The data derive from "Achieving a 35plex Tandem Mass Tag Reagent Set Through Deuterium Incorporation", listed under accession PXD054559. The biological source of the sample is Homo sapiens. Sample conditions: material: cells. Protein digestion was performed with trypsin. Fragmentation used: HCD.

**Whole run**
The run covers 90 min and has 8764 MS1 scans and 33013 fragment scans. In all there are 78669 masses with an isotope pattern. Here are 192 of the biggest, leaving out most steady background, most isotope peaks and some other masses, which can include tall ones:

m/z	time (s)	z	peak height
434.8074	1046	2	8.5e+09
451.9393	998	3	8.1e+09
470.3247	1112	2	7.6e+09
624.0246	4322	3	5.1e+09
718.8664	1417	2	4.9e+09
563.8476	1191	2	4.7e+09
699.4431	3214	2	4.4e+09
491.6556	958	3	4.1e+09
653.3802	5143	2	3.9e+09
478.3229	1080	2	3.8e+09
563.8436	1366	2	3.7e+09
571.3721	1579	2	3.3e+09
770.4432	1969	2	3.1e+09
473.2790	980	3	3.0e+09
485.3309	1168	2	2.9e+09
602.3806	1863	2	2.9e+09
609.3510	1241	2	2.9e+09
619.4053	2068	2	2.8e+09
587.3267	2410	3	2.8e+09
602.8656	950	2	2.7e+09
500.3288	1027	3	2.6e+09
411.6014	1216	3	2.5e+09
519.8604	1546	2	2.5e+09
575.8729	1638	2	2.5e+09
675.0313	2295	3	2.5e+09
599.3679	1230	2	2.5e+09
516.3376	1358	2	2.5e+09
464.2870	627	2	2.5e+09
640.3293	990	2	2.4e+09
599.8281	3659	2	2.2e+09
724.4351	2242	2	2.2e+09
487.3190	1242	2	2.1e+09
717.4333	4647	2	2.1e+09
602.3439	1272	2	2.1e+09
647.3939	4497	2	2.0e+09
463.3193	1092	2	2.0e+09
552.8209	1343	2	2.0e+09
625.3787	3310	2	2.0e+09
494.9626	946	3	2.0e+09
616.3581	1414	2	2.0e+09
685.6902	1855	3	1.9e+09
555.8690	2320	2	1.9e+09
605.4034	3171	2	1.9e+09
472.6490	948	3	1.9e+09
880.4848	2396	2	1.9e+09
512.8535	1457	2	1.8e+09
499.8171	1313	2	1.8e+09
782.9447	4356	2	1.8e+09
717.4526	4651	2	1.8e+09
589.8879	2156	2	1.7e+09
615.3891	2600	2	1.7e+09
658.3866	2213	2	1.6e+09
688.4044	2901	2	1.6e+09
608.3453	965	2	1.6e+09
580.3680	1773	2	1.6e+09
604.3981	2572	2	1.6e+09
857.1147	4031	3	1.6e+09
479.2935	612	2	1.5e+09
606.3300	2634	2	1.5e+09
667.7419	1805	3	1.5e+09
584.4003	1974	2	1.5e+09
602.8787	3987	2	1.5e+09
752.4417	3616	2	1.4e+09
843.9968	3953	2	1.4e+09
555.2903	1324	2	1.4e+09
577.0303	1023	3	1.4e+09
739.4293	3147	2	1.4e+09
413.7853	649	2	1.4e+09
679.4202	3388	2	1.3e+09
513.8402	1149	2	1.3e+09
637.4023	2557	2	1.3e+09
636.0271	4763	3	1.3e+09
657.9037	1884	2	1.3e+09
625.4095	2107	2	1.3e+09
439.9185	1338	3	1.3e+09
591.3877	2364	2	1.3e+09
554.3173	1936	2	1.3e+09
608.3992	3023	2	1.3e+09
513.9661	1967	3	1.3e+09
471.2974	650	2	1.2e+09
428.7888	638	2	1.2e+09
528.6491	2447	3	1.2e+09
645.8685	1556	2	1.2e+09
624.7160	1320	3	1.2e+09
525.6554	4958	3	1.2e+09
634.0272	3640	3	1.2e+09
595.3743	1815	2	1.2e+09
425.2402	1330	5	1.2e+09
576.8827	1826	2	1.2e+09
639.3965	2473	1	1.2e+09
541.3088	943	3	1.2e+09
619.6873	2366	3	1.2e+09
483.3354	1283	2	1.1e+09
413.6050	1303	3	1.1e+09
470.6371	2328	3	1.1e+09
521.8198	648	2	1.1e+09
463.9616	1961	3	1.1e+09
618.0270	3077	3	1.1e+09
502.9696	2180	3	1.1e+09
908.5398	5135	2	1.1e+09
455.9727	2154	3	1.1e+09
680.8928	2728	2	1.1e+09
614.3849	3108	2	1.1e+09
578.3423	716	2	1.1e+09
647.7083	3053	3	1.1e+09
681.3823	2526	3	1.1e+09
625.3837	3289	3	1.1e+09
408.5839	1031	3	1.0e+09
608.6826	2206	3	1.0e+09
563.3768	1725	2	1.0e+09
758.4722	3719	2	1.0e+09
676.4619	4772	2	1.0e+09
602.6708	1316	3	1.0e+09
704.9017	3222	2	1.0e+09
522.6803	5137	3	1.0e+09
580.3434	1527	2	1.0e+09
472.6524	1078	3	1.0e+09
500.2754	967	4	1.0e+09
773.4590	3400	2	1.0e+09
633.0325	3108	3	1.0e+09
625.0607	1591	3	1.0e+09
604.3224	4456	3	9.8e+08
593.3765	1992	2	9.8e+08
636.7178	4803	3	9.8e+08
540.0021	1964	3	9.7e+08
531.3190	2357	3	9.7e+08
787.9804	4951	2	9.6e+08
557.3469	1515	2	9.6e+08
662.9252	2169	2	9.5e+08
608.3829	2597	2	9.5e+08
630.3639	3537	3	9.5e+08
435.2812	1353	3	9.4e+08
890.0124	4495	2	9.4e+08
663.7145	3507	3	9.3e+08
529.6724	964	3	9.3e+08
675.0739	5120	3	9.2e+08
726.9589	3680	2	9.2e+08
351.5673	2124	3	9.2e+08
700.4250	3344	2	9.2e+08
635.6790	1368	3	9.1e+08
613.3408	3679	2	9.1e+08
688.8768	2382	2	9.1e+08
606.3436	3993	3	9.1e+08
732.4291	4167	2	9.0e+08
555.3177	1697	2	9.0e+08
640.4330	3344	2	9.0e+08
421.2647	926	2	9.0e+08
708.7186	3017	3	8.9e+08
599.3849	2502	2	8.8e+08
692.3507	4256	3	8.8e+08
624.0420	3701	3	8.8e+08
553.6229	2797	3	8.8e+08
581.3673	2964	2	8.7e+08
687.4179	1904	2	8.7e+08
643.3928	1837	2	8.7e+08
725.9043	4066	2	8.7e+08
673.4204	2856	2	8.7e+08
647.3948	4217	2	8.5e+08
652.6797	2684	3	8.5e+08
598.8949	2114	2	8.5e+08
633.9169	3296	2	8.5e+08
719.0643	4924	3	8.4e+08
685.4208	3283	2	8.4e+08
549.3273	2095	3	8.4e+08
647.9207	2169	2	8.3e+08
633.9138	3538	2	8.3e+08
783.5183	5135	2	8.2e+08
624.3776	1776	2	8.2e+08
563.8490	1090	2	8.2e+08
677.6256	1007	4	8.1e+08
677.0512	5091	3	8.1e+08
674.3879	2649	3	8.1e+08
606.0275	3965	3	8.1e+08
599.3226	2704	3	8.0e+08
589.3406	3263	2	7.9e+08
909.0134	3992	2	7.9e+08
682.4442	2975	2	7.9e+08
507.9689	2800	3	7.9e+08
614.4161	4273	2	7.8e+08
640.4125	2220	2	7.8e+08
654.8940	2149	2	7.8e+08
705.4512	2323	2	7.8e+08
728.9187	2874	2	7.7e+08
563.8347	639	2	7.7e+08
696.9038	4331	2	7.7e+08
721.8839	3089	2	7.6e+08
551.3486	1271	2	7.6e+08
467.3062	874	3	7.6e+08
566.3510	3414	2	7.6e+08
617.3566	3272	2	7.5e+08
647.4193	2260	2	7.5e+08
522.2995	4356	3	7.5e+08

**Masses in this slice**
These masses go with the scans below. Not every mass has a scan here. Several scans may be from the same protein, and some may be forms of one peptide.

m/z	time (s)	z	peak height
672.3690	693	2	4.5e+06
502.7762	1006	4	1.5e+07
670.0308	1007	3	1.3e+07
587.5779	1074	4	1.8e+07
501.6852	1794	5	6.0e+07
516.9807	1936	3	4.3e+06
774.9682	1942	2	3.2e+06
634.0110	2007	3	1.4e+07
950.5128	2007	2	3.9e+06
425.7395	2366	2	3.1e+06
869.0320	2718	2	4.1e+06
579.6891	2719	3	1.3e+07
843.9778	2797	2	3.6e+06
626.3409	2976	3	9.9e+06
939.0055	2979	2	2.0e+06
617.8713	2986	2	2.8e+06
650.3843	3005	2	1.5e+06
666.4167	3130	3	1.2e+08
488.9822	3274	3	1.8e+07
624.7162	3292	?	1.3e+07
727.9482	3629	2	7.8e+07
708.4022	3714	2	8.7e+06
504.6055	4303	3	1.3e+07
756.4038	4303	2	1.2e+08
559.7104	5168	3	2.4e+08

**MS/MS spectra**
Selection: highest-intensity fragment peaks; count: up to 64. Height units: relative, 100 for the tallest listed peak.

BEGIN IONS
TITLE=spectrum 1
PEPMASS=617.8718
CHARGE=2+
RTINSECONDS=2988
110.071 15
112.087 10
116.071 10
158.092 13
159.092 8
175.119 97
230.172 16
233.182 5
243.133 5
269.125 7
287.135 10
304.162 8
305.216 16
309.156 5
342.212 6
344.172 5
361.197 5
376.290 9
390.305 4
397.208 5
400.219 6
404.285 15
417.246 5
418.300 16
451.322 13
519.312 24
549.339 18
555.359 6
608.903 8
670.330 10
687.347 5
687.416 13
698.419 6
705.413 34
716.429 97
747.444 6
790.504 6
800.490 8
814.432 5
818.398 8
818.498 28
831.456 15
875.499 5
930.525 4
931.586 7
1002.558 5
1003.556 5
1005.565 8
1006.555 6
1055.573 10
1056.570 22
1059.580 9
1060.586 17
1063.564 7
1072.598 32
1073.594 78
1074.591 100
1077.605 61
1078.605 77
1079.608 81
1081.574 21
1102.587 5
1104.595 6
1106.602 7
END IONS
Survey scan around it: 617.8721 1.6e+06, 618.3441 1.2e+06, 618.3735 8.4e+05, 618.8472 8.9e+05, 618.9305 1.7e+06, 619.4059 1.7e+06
Assignment: (tmtpro)-VDVSLIER - 99%
Assigned peaks:
175.119  y1 +R
304.162  y2 +E
417.246  y3 +I
716.429  y6 +VSL
831.456  y7 +D
404.285  b1 +(tmtpro)-V
519.312  b2 +D
705.413  b4 +VS
818.498  b5 +L
931.586  b6 +I
158.092  y1-NH3
287.135  y2-NH3
400.219  y3-NH3
698.419  y6-H2O
814.432  y7-NH3
800.490  b5-H2O
376.290  a1
790.504  a5
112.087  R-NH3 immonium
305.216  tag ion

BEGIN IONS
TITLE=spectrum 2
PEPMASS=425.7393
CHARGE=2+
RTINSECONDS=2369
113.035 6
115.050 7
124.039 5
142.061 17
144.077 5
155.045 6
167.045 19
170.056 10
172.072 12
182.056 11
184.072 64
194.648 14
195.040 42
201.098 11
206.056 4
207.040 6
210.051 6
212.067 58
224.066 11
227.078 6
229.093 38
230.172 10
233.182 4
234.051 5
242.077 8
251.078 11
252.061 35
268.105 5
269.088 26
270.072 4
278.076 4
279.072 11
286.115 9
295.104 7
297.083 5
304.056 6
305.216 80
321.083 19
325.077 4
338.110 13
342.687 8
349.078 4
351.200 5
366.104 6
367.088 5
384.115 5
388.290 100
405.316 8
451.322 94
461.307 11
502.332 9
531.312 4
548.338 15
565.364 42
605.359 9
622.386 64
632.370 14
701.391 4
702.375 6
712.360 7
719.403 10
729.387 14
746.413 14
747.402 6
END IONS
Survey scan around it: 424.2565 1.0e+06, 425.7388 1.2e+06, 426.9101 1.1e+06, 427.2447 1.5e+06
Assignment: GGGGGGGK(tmtpro) - 95%
Assigned peaks:
451.322  y1 +K(tmtpro)
565.364  y3 +GG
622.386  y4 +G
115.050  b2 +GG
172.072  b3 +G
229.093  b4 +G
286.115  b5 +G
548.338  y3-NH3
605.359  y4-NH3
719.403  y6-NH3
268.105  b5-H2O
144.077  a3
201.098  a4
305.216  tag ion

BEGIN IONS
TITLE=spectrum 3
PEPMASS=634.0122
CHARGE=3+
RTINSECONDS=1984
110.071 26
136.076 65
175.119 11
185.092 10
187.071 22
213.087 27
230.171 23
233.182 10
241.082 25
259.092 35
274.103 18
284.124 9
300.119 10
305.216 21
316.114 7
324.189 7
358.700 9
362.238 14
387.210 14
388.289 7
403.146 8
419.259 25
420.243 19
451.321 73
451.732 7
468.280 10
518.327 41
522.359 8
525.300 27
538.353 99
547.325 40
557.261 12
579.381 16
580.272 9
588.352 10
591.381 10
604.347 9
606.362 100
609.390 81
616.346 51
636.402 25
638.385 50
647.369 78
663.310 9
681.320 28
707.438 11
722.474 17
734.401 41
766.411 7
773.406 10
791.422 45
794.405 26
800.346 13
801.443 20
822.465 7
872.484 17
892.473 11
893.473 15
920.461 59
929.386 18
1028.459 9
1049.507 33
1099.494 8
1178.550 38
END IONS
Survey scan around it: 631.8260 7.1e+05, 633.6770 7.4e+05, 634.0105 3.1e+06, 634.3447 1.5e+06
Assignment: (tmtpro)-NVESGEEELASK(tmtpro) - 99%
Assigned peaks:
451.321  y1 +K(tmtpro)
538.353  y2 +S
609.390  y3 +A
722.474  y4 +L
419.259  b1 +(tmtpro)-N
518.327  b2 +V
647.369  b3 +E
734.401  b4 +S
791.422  b5 +G
920.461  b6 +E
1049.507  b7 +E
1178.550  b8 +E
591.381  y3-H2O
773.406  b5-H2O
892.473  a6
187.071  internal GE
241.082  internal EE-H2O
259.092  internal EE
274.103  internal ESG
316.114  internal GEE
403.146  internal ESGE
305.216  tag ion

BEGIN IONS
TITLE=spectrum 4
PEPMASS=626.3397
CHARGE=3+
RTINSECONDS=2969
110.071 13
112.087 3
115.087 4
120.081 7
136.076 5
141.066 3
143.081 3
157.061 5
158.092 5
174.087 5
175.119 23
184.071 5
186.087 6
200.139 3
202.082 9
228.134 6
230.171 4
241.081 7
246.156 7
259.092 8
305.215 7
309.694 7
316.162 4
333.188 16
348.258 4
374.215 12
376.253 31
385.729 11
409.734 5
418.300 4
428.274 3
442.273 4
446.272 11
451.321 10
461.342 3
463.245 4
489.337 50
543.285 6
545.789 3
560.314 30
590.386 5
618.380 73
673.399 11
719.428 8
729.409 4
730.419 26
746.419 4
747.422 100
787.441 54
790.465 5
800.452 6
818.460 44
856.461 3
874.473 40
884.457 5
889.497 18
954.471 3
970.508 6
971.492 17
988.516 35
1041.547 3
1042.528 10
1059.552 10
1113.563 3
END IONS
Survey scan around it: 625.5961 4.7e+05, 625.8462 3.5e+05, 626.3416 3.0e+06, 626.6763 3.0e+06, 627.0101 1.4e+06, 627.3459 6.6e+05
Assignment: (tmtpro)-ALEEAANSGGLNLSAR - 99%
Assigned peaks:
175.119  y1 +R
246.156  y2 +A
333.188  y3 +S
446.272  y4 +L
560.314  y5 +N
673.399  y6 +L
730.419  y7 +G
787.441  y8 +G
874.473  y9 +S
988.516  y10 +N
1059.552  y11 +A
376.253  b1 +(tmtpro)-A
489.337  b2 +L
618.380  b3 +E
747.422  b4 +E
818.460  b5 +A
889.497  b6 +A
158.092  y1-NH3
316.162  y3-NH3
543.285  y5-NH3
856.461  y9-H2O
970.508  y10-H2O
971.492  y10-NH3
1041.547  y11-H2O
1042.528  y11-NH3
1113.563  y12-NH3
729.409  b4-H2O
800.452  b5-H2O
348.258  a1
461.342  a2
590.386  a3
719.428  a4
790.465  a5
115.087  internal AA-CO
143.081  internal AA
174.087  internal NS-CO
184.071  internal NS-H2O
186.087  internal AN
200.139  internal LN-CO
202.082  internal NS
228.134  internal LN
241.081  internal EE-H2O
259.092  internal EE
112.087  R-NH3 immonium
305.215  tag ion

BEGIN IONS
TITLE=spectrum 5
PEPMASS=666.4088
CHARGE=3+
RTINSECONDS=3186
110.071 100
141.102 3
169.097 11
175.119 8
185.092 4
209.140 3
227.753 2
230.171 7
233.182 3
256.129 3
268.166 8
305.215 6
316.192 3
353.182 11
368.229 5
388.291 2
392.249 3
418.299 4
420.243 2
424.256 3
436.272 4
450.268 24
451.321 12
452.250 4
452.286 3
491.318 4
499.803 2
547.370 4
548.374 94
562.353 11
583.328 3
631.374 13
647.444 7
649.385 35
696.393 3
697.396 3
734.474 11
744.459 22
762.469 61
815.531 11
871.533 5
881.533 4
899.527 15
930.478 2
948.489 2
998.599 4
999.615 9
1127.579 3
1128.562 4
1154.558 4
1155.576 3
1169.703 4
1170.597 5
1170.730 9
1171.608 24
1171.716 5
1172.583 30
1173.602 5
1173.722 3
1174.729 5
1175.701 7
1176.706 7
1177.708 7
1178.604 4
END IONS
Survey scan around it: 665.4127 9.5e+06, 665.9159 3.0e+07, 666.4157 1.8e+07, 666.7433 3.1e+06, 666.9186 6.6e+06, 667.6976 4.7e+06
Assignment: (tmtpro)-SVASIHVPSPAVPK(tmtpro) - 99%
Assigned peaks:
451.321  y1 +K(tmtpro)
548.374  y2 +P
647.444  y3 +V
815.531  y5 +PA
999.615  y7 +PS
392.249  b1 +(tmtpro)-S
491.318  b2 +V
562.353  b3 +A
649.385  b4 +S
762.469  b5 +I
899.527  b6 +H
450.268  b6²⁺
998.599  b7 +V
499.803  b7²⁺
631.374  b4-H2O
744.459  b5-H2O
734.474  a5
871.533  a6
141.102  internal PA-CO
169.097  internal PA
185.092  internal PS
256.129  internal SPA
268.166  internal PAV
353.182  internal PSPA
452.250  internal PSPAV
110.071  H immonium
305.215  tag ion

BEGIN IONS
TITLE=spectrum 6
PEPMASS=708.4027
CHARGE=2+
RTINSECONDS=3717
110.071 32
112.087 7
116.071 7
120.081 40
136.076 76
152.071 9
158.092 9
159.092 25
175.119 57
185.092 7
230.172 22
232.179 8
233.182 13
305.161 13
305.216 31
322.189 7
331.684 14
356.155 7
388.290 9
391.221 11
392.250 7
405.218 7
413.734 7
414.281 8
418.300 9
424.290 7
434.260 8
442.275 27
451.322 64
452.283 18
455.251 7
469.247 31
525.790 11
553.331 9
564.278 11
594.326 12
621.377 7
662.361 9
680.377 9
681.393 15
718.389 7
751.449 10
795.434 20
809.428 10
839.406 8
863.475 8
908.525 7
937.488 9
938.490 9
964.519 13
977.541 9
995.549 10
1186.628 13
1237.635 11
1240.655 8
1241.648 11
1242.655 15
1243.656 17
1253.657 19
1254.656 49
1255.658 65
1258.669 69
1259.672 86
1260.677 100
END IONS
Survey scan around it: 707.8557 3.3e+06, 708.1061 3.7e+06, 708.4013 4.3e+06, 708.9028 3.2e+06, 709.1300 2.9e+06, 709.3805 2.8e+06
Assignment: (tmtpro)-FTQNLSVFR - 99%
Assigned peaks:
175.119  y1 +R
322.189  y2 +F
621.377  y5 +LSV
863.475  y7 +QN
964.519  y8 +T
452.283  b1 +(tmtpro)-F
553.331  b2 +T
681.393  b3 +Q
795.434  b4 +N
908.525  b5 +L
995.549  b6 +S
158.092  y1-NH3
305.161  y2-NH3
718.389  y6-NH3
977.541  b6-H2O
424.290  a1
112.087  R-NH3 immonium
120.081  F immonium
305.216  tag ion

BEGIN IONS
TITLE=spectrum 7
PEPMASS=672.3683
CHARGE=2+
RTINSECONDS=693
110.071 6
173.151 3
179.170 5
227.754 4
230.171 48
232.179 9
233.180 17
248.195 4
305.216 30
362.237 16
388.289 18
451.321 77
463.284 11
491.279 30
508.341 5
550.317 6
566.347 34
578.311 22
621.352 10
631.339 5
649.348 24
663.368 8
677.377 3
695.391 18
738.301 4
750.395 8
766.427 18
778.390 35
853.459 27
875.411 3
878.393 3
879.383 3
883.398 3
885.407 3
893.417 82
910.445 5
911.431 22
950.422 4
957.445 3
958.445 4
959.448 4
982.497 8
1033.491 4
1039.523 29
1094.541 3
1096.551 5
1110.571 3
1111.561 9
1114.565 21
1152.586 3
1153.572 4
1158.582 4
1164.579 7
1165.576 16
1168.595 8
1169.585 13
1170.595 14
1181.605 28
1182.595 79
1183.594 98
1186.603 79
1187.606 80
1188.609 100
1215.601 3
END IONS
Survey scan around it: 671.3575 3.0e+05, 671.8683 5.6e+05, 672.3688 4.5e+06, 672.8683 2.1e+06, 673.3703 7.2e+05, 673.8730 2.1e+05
Assignment: (tmtpro)-GESAEDK(tmtpro) - 99%
Assigned peaks:
451.321  y1 +K(tmtpro)
566.347  y2 +D
695.391  y3 +E
766.427  y4 +A
853.459  y5 +S
982.497  y6 +E
362.237  b1 +(tmtpro)-G
491.279  b2 +E
578.311  b3 +S
649.348  b4 +A
778.390  b5 +E
893.417  b6 +D
677.377  y3-H2O
631.339  b4-H2O
875.411  b6-H2O
463.284  a2
550.317  a3
621.352  a4
750.395  a5
663.368  p-H2O²⁺
305.216  tag ion

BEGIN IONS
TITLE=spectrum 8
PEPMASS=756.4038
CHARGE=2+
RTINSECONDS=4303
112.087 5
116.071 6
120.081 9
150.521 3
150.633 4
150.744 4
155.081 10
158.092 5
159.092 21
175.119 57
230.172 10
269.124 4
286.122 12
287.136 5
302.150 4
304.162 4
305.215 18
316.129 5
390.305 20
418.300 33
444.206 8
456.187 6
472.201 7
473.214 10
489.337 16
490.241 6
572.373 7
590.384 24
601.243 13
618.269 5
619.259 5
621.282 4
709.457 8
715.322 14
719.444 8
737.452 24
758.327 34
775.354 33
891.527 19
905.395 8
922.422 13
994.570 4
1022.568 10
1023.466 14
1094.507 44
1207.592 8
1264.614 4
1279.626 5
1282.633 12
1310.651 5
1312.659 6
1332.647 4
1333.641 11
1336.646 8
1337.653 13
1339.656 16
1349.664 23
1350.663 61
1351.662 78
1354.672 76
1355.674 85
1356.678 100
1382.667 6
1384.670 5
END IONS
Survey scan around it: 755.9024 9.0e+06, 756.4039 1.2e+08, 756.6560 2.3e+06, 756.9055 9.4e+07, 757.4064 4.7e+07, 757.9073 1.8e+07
Assignment: (tmtpro)-IATFPGMWER - 99%
Assigned peaks:
175.119  y1 +R
304.162  y2 +E
490.241  y3 +W
621.282  y4 +M
775.354  y6 +PG
922.422  y7 +F
1023.466  y8 +T
1094.507  y9 +A
418.300  b1 +(tmtpro)-I
489.337  b2 +A
590.384  b3 +T
737.452  b4 +F
891.527  b6 +PG
1022.568  b7 +M
158.092  y1-NH3
287.136  y2-NH3
473.214  y3-NH3
758.327  y6-NH3
905.395  y7-NH3
572.373  b3-H2O
719.444  b4-H2O
390.305  a1
709.457  a4
994.570  a7
286.122  internal PGM
302.150  internal FPG
472.201  internal PGMW
601.243  internal PGMWE
112.087  R-NH3 immonium
120.081  F immonium
159.092  W immonium
305.215  tag ion

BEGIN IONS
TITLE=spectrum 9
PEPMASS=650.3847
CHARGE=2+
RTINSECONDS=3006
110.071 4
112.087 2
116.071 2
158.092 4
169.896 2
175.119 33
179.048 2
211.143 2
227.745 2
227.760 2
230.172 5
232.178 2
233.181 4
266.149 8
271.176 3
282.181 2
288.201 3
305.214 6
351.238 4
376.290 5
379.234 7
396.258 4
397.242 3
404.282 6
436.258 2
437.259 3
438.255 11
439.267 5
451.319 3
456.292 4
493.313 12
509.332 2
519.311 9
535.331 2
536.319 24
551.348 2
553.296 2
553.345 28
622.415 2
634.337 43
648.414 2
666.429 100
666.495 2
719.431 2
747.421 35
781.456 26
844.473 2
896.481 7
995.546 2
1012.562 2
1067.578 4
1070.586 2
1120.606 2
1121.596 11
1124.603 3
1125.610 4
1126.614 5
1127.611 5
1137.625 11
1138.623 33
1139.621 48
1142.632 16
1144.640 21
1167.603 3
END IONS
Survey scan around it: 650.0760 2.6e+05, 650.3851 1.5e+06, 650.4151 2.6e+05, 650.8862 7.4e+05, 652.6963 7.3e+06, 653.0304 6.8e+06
Assignment: (tmtpro)-VDDLPPALR - 99%
Assigned peaks:
175.119  y1 +R
288.201  y2 +L
456.292  y4 +PA
553.345  y5 +P
666.429  y6 +L
781.456  y7 +D
896.481  y8 +D
404.282  b1 +(tmtpro)-V
519.311  b2 +D
634.337  b3 +D
747.421  b4 +L
844.473  b5 +P
1012.562  b7 +PA
158.092  y1-NH3
271.176  y2-NH3
439.267  y4-NH3
536.319  y5-NH3
376.290  a1
211.143  internal LP
266.149  internal PPA
282.181  internal PAL
379.234  internal LPPA
112.087  R-NH3 immonium
305.214  tag ion

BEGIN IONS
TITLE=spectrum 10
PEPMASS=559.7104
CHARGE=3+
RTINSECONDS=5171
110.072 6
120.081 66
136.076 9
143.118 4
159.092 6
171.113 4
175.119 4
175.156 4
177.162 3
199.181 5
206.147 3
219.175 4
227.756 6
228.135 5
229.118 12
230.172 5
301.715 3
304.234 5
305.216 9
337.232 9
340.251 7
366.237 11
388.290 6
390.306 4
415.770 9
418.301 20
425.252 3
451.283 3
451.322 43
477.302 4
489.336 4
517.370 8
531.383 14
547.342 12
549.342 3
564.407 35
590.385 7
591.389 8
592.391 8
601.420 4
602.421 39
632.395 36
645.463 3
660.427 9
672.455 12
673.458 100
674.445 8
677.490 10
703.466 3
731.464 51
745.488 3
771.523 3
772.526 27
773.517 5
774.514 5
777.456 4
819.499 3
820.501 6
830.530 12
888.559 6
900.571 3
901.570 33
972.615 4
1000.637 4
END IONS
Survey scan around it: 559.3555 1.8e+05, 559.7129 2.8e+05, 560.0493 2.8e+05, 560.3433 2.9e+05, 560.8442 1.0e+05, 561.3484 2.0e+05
Assignment: (tmtpro)-LVDVVAVILK(tmtpro) - 99%
Assigned peaks:
451.322  y1 +K(tmtpro)
564.407  y2 +L
677.490  y3 +I
418.301  b1 +(tmtpro)-L
517.370  b2 +V
632.395  b3 +D
731.464  b4 +V
830.530  b5 +V
901.570  b6 +A
1000.637  b7 +V
390.306  a1
703.466  a4
305.216  tag ion

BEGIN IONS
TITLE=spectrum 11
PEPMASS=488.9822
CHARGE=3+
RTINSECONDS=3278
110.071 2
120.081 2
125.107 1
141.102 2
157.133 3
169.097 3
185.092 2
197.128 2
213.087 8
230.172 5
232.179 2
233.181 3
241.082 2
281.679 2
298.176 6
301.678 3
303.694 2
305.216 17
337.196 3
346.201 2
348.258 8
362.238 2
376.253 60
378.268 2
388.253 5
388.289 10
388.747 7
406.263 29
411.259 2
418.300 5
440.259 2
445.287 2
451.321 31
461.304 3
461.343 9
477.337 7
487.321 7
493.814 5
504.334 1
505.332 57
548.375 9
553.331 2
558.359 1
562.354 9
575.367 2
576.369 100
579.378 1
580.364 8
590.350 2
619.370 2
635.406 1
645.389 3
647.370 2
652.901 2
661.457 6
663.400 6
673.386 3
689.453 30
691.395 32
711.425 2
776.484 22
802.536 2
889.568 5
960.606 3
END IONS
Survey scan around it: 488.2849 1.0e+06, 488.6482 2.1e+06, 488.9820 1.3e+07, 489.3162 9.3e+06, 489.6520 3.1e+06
Assignment: (tmtpro)-TVALLT(-h2o)EK(tmtpro) - 85% or other - 15%
Assigned peaks:
451.321  y1 +K(tmtpro)
580.364  y2 +E
663.400  y3 +T(-h2o)
776.484  y4 +L
388.747  y4²⁺
889.568  y5 +L
445.287  y5²⁺
960.606  y6 +A
406.263  b1 +(tmtpro)-T
505.332  b2 +V
576.369  b3 +A
689.453  b4 +L
802.536  b5 +L
562.354  y2-H2O
281.679  y2-H2O²⁺
645.389  y3-H2O
487.321  b2-H2O
558.359  b3-H2O
378.268  a1
477.337  a2
548.375  a3
661.457  a4
185.092  internal T(-h2o)E-CO
197.128  internal LT(-h2o)
213.087  internal T(-h2o)E
305.216  tag ion

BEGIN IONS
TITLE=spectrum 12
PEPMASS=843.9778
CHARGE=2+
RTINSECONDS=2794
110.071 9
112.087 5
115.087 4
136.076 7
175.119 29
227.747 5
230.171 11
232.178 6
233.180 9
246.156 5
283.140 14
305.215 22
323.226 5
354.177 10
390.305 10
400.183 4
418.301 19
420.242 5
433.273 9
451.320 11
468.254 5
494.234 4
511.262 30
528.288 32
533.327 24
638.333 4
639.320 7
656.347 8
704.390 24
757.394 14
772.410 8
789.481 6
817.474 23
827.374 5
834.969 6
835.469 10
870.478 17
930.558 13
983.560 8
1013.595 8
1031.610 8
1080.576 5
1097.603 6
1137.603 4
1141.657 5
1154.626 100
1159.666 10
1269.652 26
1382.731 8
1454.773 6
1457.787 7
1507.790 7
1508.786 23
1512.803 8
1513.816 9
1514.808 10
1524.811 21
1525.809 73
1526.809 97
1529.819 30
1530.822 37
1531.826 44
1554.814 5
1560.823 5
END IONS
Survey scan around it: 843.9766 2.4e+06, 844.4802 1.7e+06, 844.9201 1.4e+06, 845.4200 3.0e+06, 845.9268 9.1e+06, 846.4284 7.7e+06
Assignment: (tmtpro)-LDGNLLTQPGQAR - 99%
Assigned peaks:
175.119  y1 +R
246.156  y2 +A
528.288  y5 +PGQ
656.347  y6 +Q
757.394  y7 +T
870.478  y8 +L
983.560  y9 +L
1097.603  y10 +N
1154.626  y11 +G
1269.652  y12 +D
418.301  b1 +(tmtpro)-L
533.327  b2 +D
704.390  b4 +GN
817.474  b5 +L
930.558  b6 +L
1031.610  b7 +T
1159.666  b8 +Q
511.262  y5-NH3
639.320  y6-NH3
1080.576  y10-NH3
1137.603  y11-NH3
1013.595  b7-H2O
1141.657  b8-H2O
390.305  a1
789.481  a5
834.969  p-H2O²⁺
835.469  p-NH3²⁺
283.140  internal QPG
354.177  internal PGQA
400.183  internal DGNL
112.087  R-NH3 immonium
305.215  tag ion

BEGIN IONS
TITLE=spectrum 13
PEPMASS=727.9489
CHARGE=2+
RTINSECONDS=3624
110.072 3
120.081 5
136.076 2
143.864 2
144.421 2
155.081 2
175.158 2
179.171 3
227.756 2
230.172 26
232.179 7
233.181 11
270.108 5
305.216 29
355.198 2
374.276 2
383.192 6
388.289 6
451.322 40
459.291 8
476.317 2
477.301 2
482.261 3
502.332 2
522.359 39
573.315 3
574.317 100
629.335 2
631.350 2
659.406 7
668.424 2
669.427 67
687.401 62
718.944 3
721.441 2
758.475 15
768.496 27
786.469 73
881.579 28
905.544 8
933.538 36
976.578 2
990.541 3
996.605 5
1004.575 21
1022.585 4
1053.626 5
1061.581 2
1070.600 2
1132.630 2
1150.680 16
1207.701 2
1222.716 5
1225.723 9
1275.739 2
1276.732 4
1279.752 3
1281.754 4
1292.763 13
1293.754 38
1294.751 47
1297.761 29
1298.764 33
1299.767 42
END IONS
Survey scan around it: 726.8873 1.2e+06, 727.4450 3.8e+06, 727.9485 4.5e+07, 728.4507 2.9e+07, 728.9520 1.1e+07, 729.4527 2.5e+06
Assignment: (tmtpro)-PGDLVFAK(tmtpro) - 99%
Assigned peaks:
451.322  y1 +K(tmtpro)
522.359  y2 +A
669.427  y3 +F
768.496  y4 +V
881.579  y5 +L
996.605  y6 +D
1053.626  y7 +G
459.291  b2 +(tmtpro)-PG
574.317  b3 +D
687.401  b4 +L
786.469  b5 +V
933.538  b6 +F
1004.575  b7 +A
374.276  a1
659.406  a4
758.475  a5
905.544  a6
976.578  a7
718.944  p-H2O²⁺
120.081  F immonium
305.216  tag ion

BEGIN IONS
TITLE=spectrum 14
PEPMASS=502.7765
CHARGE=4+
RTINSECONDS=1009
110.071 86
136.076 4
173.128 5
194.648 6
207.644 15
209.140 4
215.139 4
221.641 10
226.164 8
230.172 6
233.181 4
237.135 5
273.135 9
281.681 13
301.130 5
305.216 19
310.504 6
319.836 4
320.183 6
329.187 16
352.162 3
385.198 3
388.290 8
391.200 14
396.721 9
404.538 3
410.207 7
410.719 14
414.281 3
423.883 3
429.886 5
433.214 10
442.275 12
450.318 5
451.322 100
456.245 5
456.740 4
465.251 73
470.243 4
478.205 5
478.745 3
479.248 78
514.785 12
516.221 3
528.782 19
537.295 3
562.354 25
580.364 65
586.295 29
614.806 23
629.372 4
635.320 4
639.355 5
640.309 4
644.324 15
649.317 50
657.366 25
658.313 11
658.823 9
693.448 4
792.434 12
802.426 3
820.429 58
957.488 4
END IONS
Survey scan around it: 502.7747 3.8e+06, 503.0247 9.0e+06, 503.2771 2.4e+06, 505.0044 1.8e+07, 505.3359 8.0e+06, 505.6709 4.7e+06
Assignment: (tmtpro)-HSQYHVDGSLEK(tmtpro) - 99%
Assigned peaks:
451.322  y1 +K(tmtpro)
226.164  y1²⁺
580.364  y2 +E
693.448  y3 +L
442.275  b1 +(tmtpro)-H
221.641  b1²⁺
657.366  b3 +SQ
329.187  b3²⁺
820.429  b4 +Y
410.719  b4²⁺
957.488  b5 +H
479.248  b5²⁺
319.836  b5³⁺
528.782  b6²⁺ +V
586.295  b7²⁺ +D
391.200  b7³⁺
614.806  b8²⁺ +G
410.207  b8³⁺
562.354  y2-H2O
281.681  y2-H2O²⁺
639.355  b3-H2O
320.183  b3-H2O²⁺
802.426  b4-H2O
470.243  b5-H2O²⁺
649.317  b9-H2O²⁺
414.281  a1
629.372  a3
792.434  a4
209.140  internal HV-CO
237.135  internal HV
273.135  internal YH-CO
301.130  internal YH
352.162  internal HVD
516.221  internal SQYH
110.071  H immonium
136.076  Y immonium
305.216  tag ion

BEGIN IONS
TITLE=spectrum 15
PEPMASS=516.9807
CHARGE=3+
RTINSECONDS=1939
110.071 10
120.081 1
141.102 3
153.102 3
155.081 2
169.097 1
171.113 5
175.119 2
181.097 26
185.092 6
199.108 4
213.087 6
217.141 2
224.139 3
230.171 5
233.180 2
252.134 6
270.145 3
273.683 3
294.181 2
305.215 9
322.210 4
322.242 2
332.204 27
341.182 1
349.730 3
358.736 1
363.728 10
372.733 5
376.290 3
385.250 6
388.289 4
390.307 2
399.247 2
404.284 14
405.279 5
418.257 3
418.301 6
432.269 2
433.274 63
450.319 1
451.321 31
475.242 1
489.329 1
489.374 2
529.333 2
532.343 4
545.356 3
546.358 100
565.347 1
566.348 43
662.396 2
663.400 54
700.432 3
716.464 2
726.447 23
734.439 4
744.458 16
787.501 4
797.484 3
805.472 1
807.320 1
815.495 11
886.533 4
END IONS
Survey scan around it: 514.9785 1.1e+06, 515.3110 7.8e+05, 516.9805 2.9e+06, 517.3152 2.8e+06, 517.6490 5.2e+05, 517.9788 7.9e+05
Assignment: (tmtpro)-QLPTAAPDK(tmtpro) - 99%
Assigned peaks:
451.321  y1 +K(tmtpro)
566.348  y2 +D
663.400  y3 +P
332.204  y3²⁺
734.439  y4 +A
805.472  y5 +A
433.274  b1 +(tmtpro)-Q
546.358  b2 +L
744.458  b4 +PT
815.495  b5 +A
886.533  b6 +A
529.333  b2-NH3
726.447  b4-H2O
797.484  b5-H2O
405.279  a1
716.464  a4
787.501  a5
141.102  internal AP-CO
169.097  internal AP
171.113  internal PT-CO
181.097  internal PT-H2O
185.092  internal PD-CO
199.108  internal PT
213.087  internal PD
252.134  internal PTA-H2O
270.145  internal PTA
341.182  internal PTAA
305.215  tag ion

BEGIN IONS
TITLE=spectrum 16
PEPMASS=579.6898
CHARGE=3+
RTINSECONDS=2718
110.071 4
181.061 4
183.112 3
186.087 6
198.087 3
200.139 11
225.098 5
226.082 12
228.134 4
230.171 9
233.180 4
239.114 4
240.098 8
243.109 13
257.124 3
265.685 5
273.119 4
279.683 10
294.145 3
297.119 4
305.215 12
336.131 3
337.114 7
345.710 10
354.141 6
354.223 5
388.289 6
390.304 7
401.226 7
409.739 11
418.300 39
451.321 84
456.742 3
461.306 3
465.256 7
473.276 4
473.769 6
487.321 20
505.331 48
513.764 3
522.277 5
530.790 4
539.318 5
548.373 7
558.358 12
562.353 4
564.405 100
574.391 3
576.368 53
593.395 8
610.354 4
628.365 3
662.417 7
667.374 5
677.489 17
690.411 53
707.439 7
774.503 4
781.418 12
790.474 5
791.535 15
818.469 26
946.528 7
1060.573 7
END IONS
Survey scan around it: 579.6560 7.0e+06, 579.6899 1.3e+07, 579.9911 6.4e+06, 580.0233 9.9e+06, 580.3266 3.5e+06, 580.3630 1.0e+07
Assignment: (tmtpro)-LSANQQNILK(tmtpro) - 99%
Assigned peaks:
451.321  y1 +K(tmtpro)
564.405  y2 +L
677.489  y3 +I
791.535  y4 +N
418.300  b1 +(tmtpro)-L
505.331  b2 +S
576.368  b3 +A
690.411  b4 +N
818.469  b5 +Q
946.528  b6 +Q
1060.573  b7 +N
774.503  y4-NH3
487.321  b2-H2O
558.358  b3-H2O
390.304  a1
548.373  a3
662.417  a4
790.474  a5
186.087  internal AN
200.139  internal NI-CO
228.134  internal NI
243.109  internal NQ
257.124  internal QQ
273.119  internal SAN
305.215  tag ion

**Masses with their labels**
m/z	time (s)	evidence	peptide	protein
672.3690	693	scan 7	(tmtpro)-GESAEDK(tmtpro)	HDGFL2
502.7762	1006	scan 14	(tmtpro)-HSQYHVDGSLEK(tmtpro)	PGAM5
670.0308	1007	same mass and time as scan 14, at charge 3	(tmtpro)-HSQYHVDGSLEK(tmtpro)	PGAM5
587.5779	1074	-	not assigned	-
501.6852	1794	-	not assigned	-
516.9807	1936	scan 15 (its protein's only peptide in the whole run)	(tmtpro)-QLPTAAPDK(tmtpro)	ARPP19 (rests on one peptide)
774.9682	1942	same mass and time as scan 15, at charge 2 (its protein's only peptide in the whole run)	(tmtpro)-QLPTAAPDK(tmtpro)	ARPP19 (rests on one peptide)
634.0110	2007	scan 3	(tmtpro)-NVESGEEELASK(tmtpro)	PGAM5
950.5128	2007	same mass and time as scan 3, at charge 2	(tmtpro)-NVESGEEELASK(tmtpro)	PGAM5
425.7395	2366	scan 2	GGGGGGGK(tmtpro)	AFG3L2 (or a close relative)
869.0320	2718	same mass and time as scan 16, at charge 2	(tmtpro)-LSANQQNILK(tmtpro)	TMEM33
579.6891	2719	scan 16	(tmtpro)-LSANQQNILK(tmtpro)	TMEM33
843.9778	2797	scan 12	(tmtpro)-LDGNLLTQPGQAR	TBCD
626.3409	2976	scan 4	(tmtpro)-ALEEAANSGGLNLSAR	LRCH1
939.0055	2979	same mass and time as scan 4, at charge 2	(tmtpro)-ALEEAANSGGLNLSAR	LRCH1
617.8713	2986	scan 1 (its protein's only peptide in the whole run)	(tmtpro)-VDVSLIER	VPS53 (rests on one peptide)
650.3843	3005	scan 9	(tmtpro)-VDDLPPALR	GOLM2
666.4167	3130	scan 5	(tmtpro)-SVASIHVPSPAVPK(tmtpro)	LRCH1 (or a close relative)
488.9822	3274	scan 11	(tmtpro)-TVALLT(-h2o)EK(tmtpro)	AFG3L2
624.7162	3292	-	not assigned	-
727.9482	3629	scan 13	(tmtpro)-PGDLVFAK(tmtpro)	HDGFL2
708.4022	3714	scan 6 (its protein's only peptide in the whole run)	(tmtpro)-FTQNLSVFR	RANBP17 (rests on one peptide)
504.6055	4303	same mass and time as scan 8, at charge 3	(tmtpro)-IATFPGMWER	KYAT3
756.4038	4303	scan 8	(tmtpro)-IATFPGMWER	KYAT3
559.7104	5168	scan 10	(tmtpro)-LVDVVAVILK(tmtpro)	TBCD

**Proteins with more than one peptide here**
- Scans 2 and 11: 2 peptides of Mitochondrial inner membrane m-AAA protease component AFG3L2 (AFG3L2, Q9Y4W6). These scans cover residues 110-117 and 712-719 of its 797 residues. 1 of the peptides could also come from a close relative.
- Scans 3 and 14: 2 peptides of Serine/threonine-protein phosphatase PGAM5, mitochondrial (PGAM5, Q96HS1). These scans cover residues 77-88 and 105-116 of its 289 residues.
- Scans 4 and 5: 2 peptides of Leucine-rich repeat and calponin homology domain-containing protein 1 (LRCH1, Q9Y2L9). These scans cover residues 66-81 and 623-636 of its 728 residues. 1 of the peptides could also come from a close relative.
- Scans 7 and 13: 2 peptides of Hepatoma-derived growth factor-related protein 2 (HDGFL2, Q7Z4V5). These scans cover residues 7-14 and 611-617 of its 671 residues.
- Scans 10 and 12: 2 peptides of Tubulin-specific chaperone D (TBCD, Q9BTW9). These scans cover residues 170-182 and 437-446 of its 1192 residues.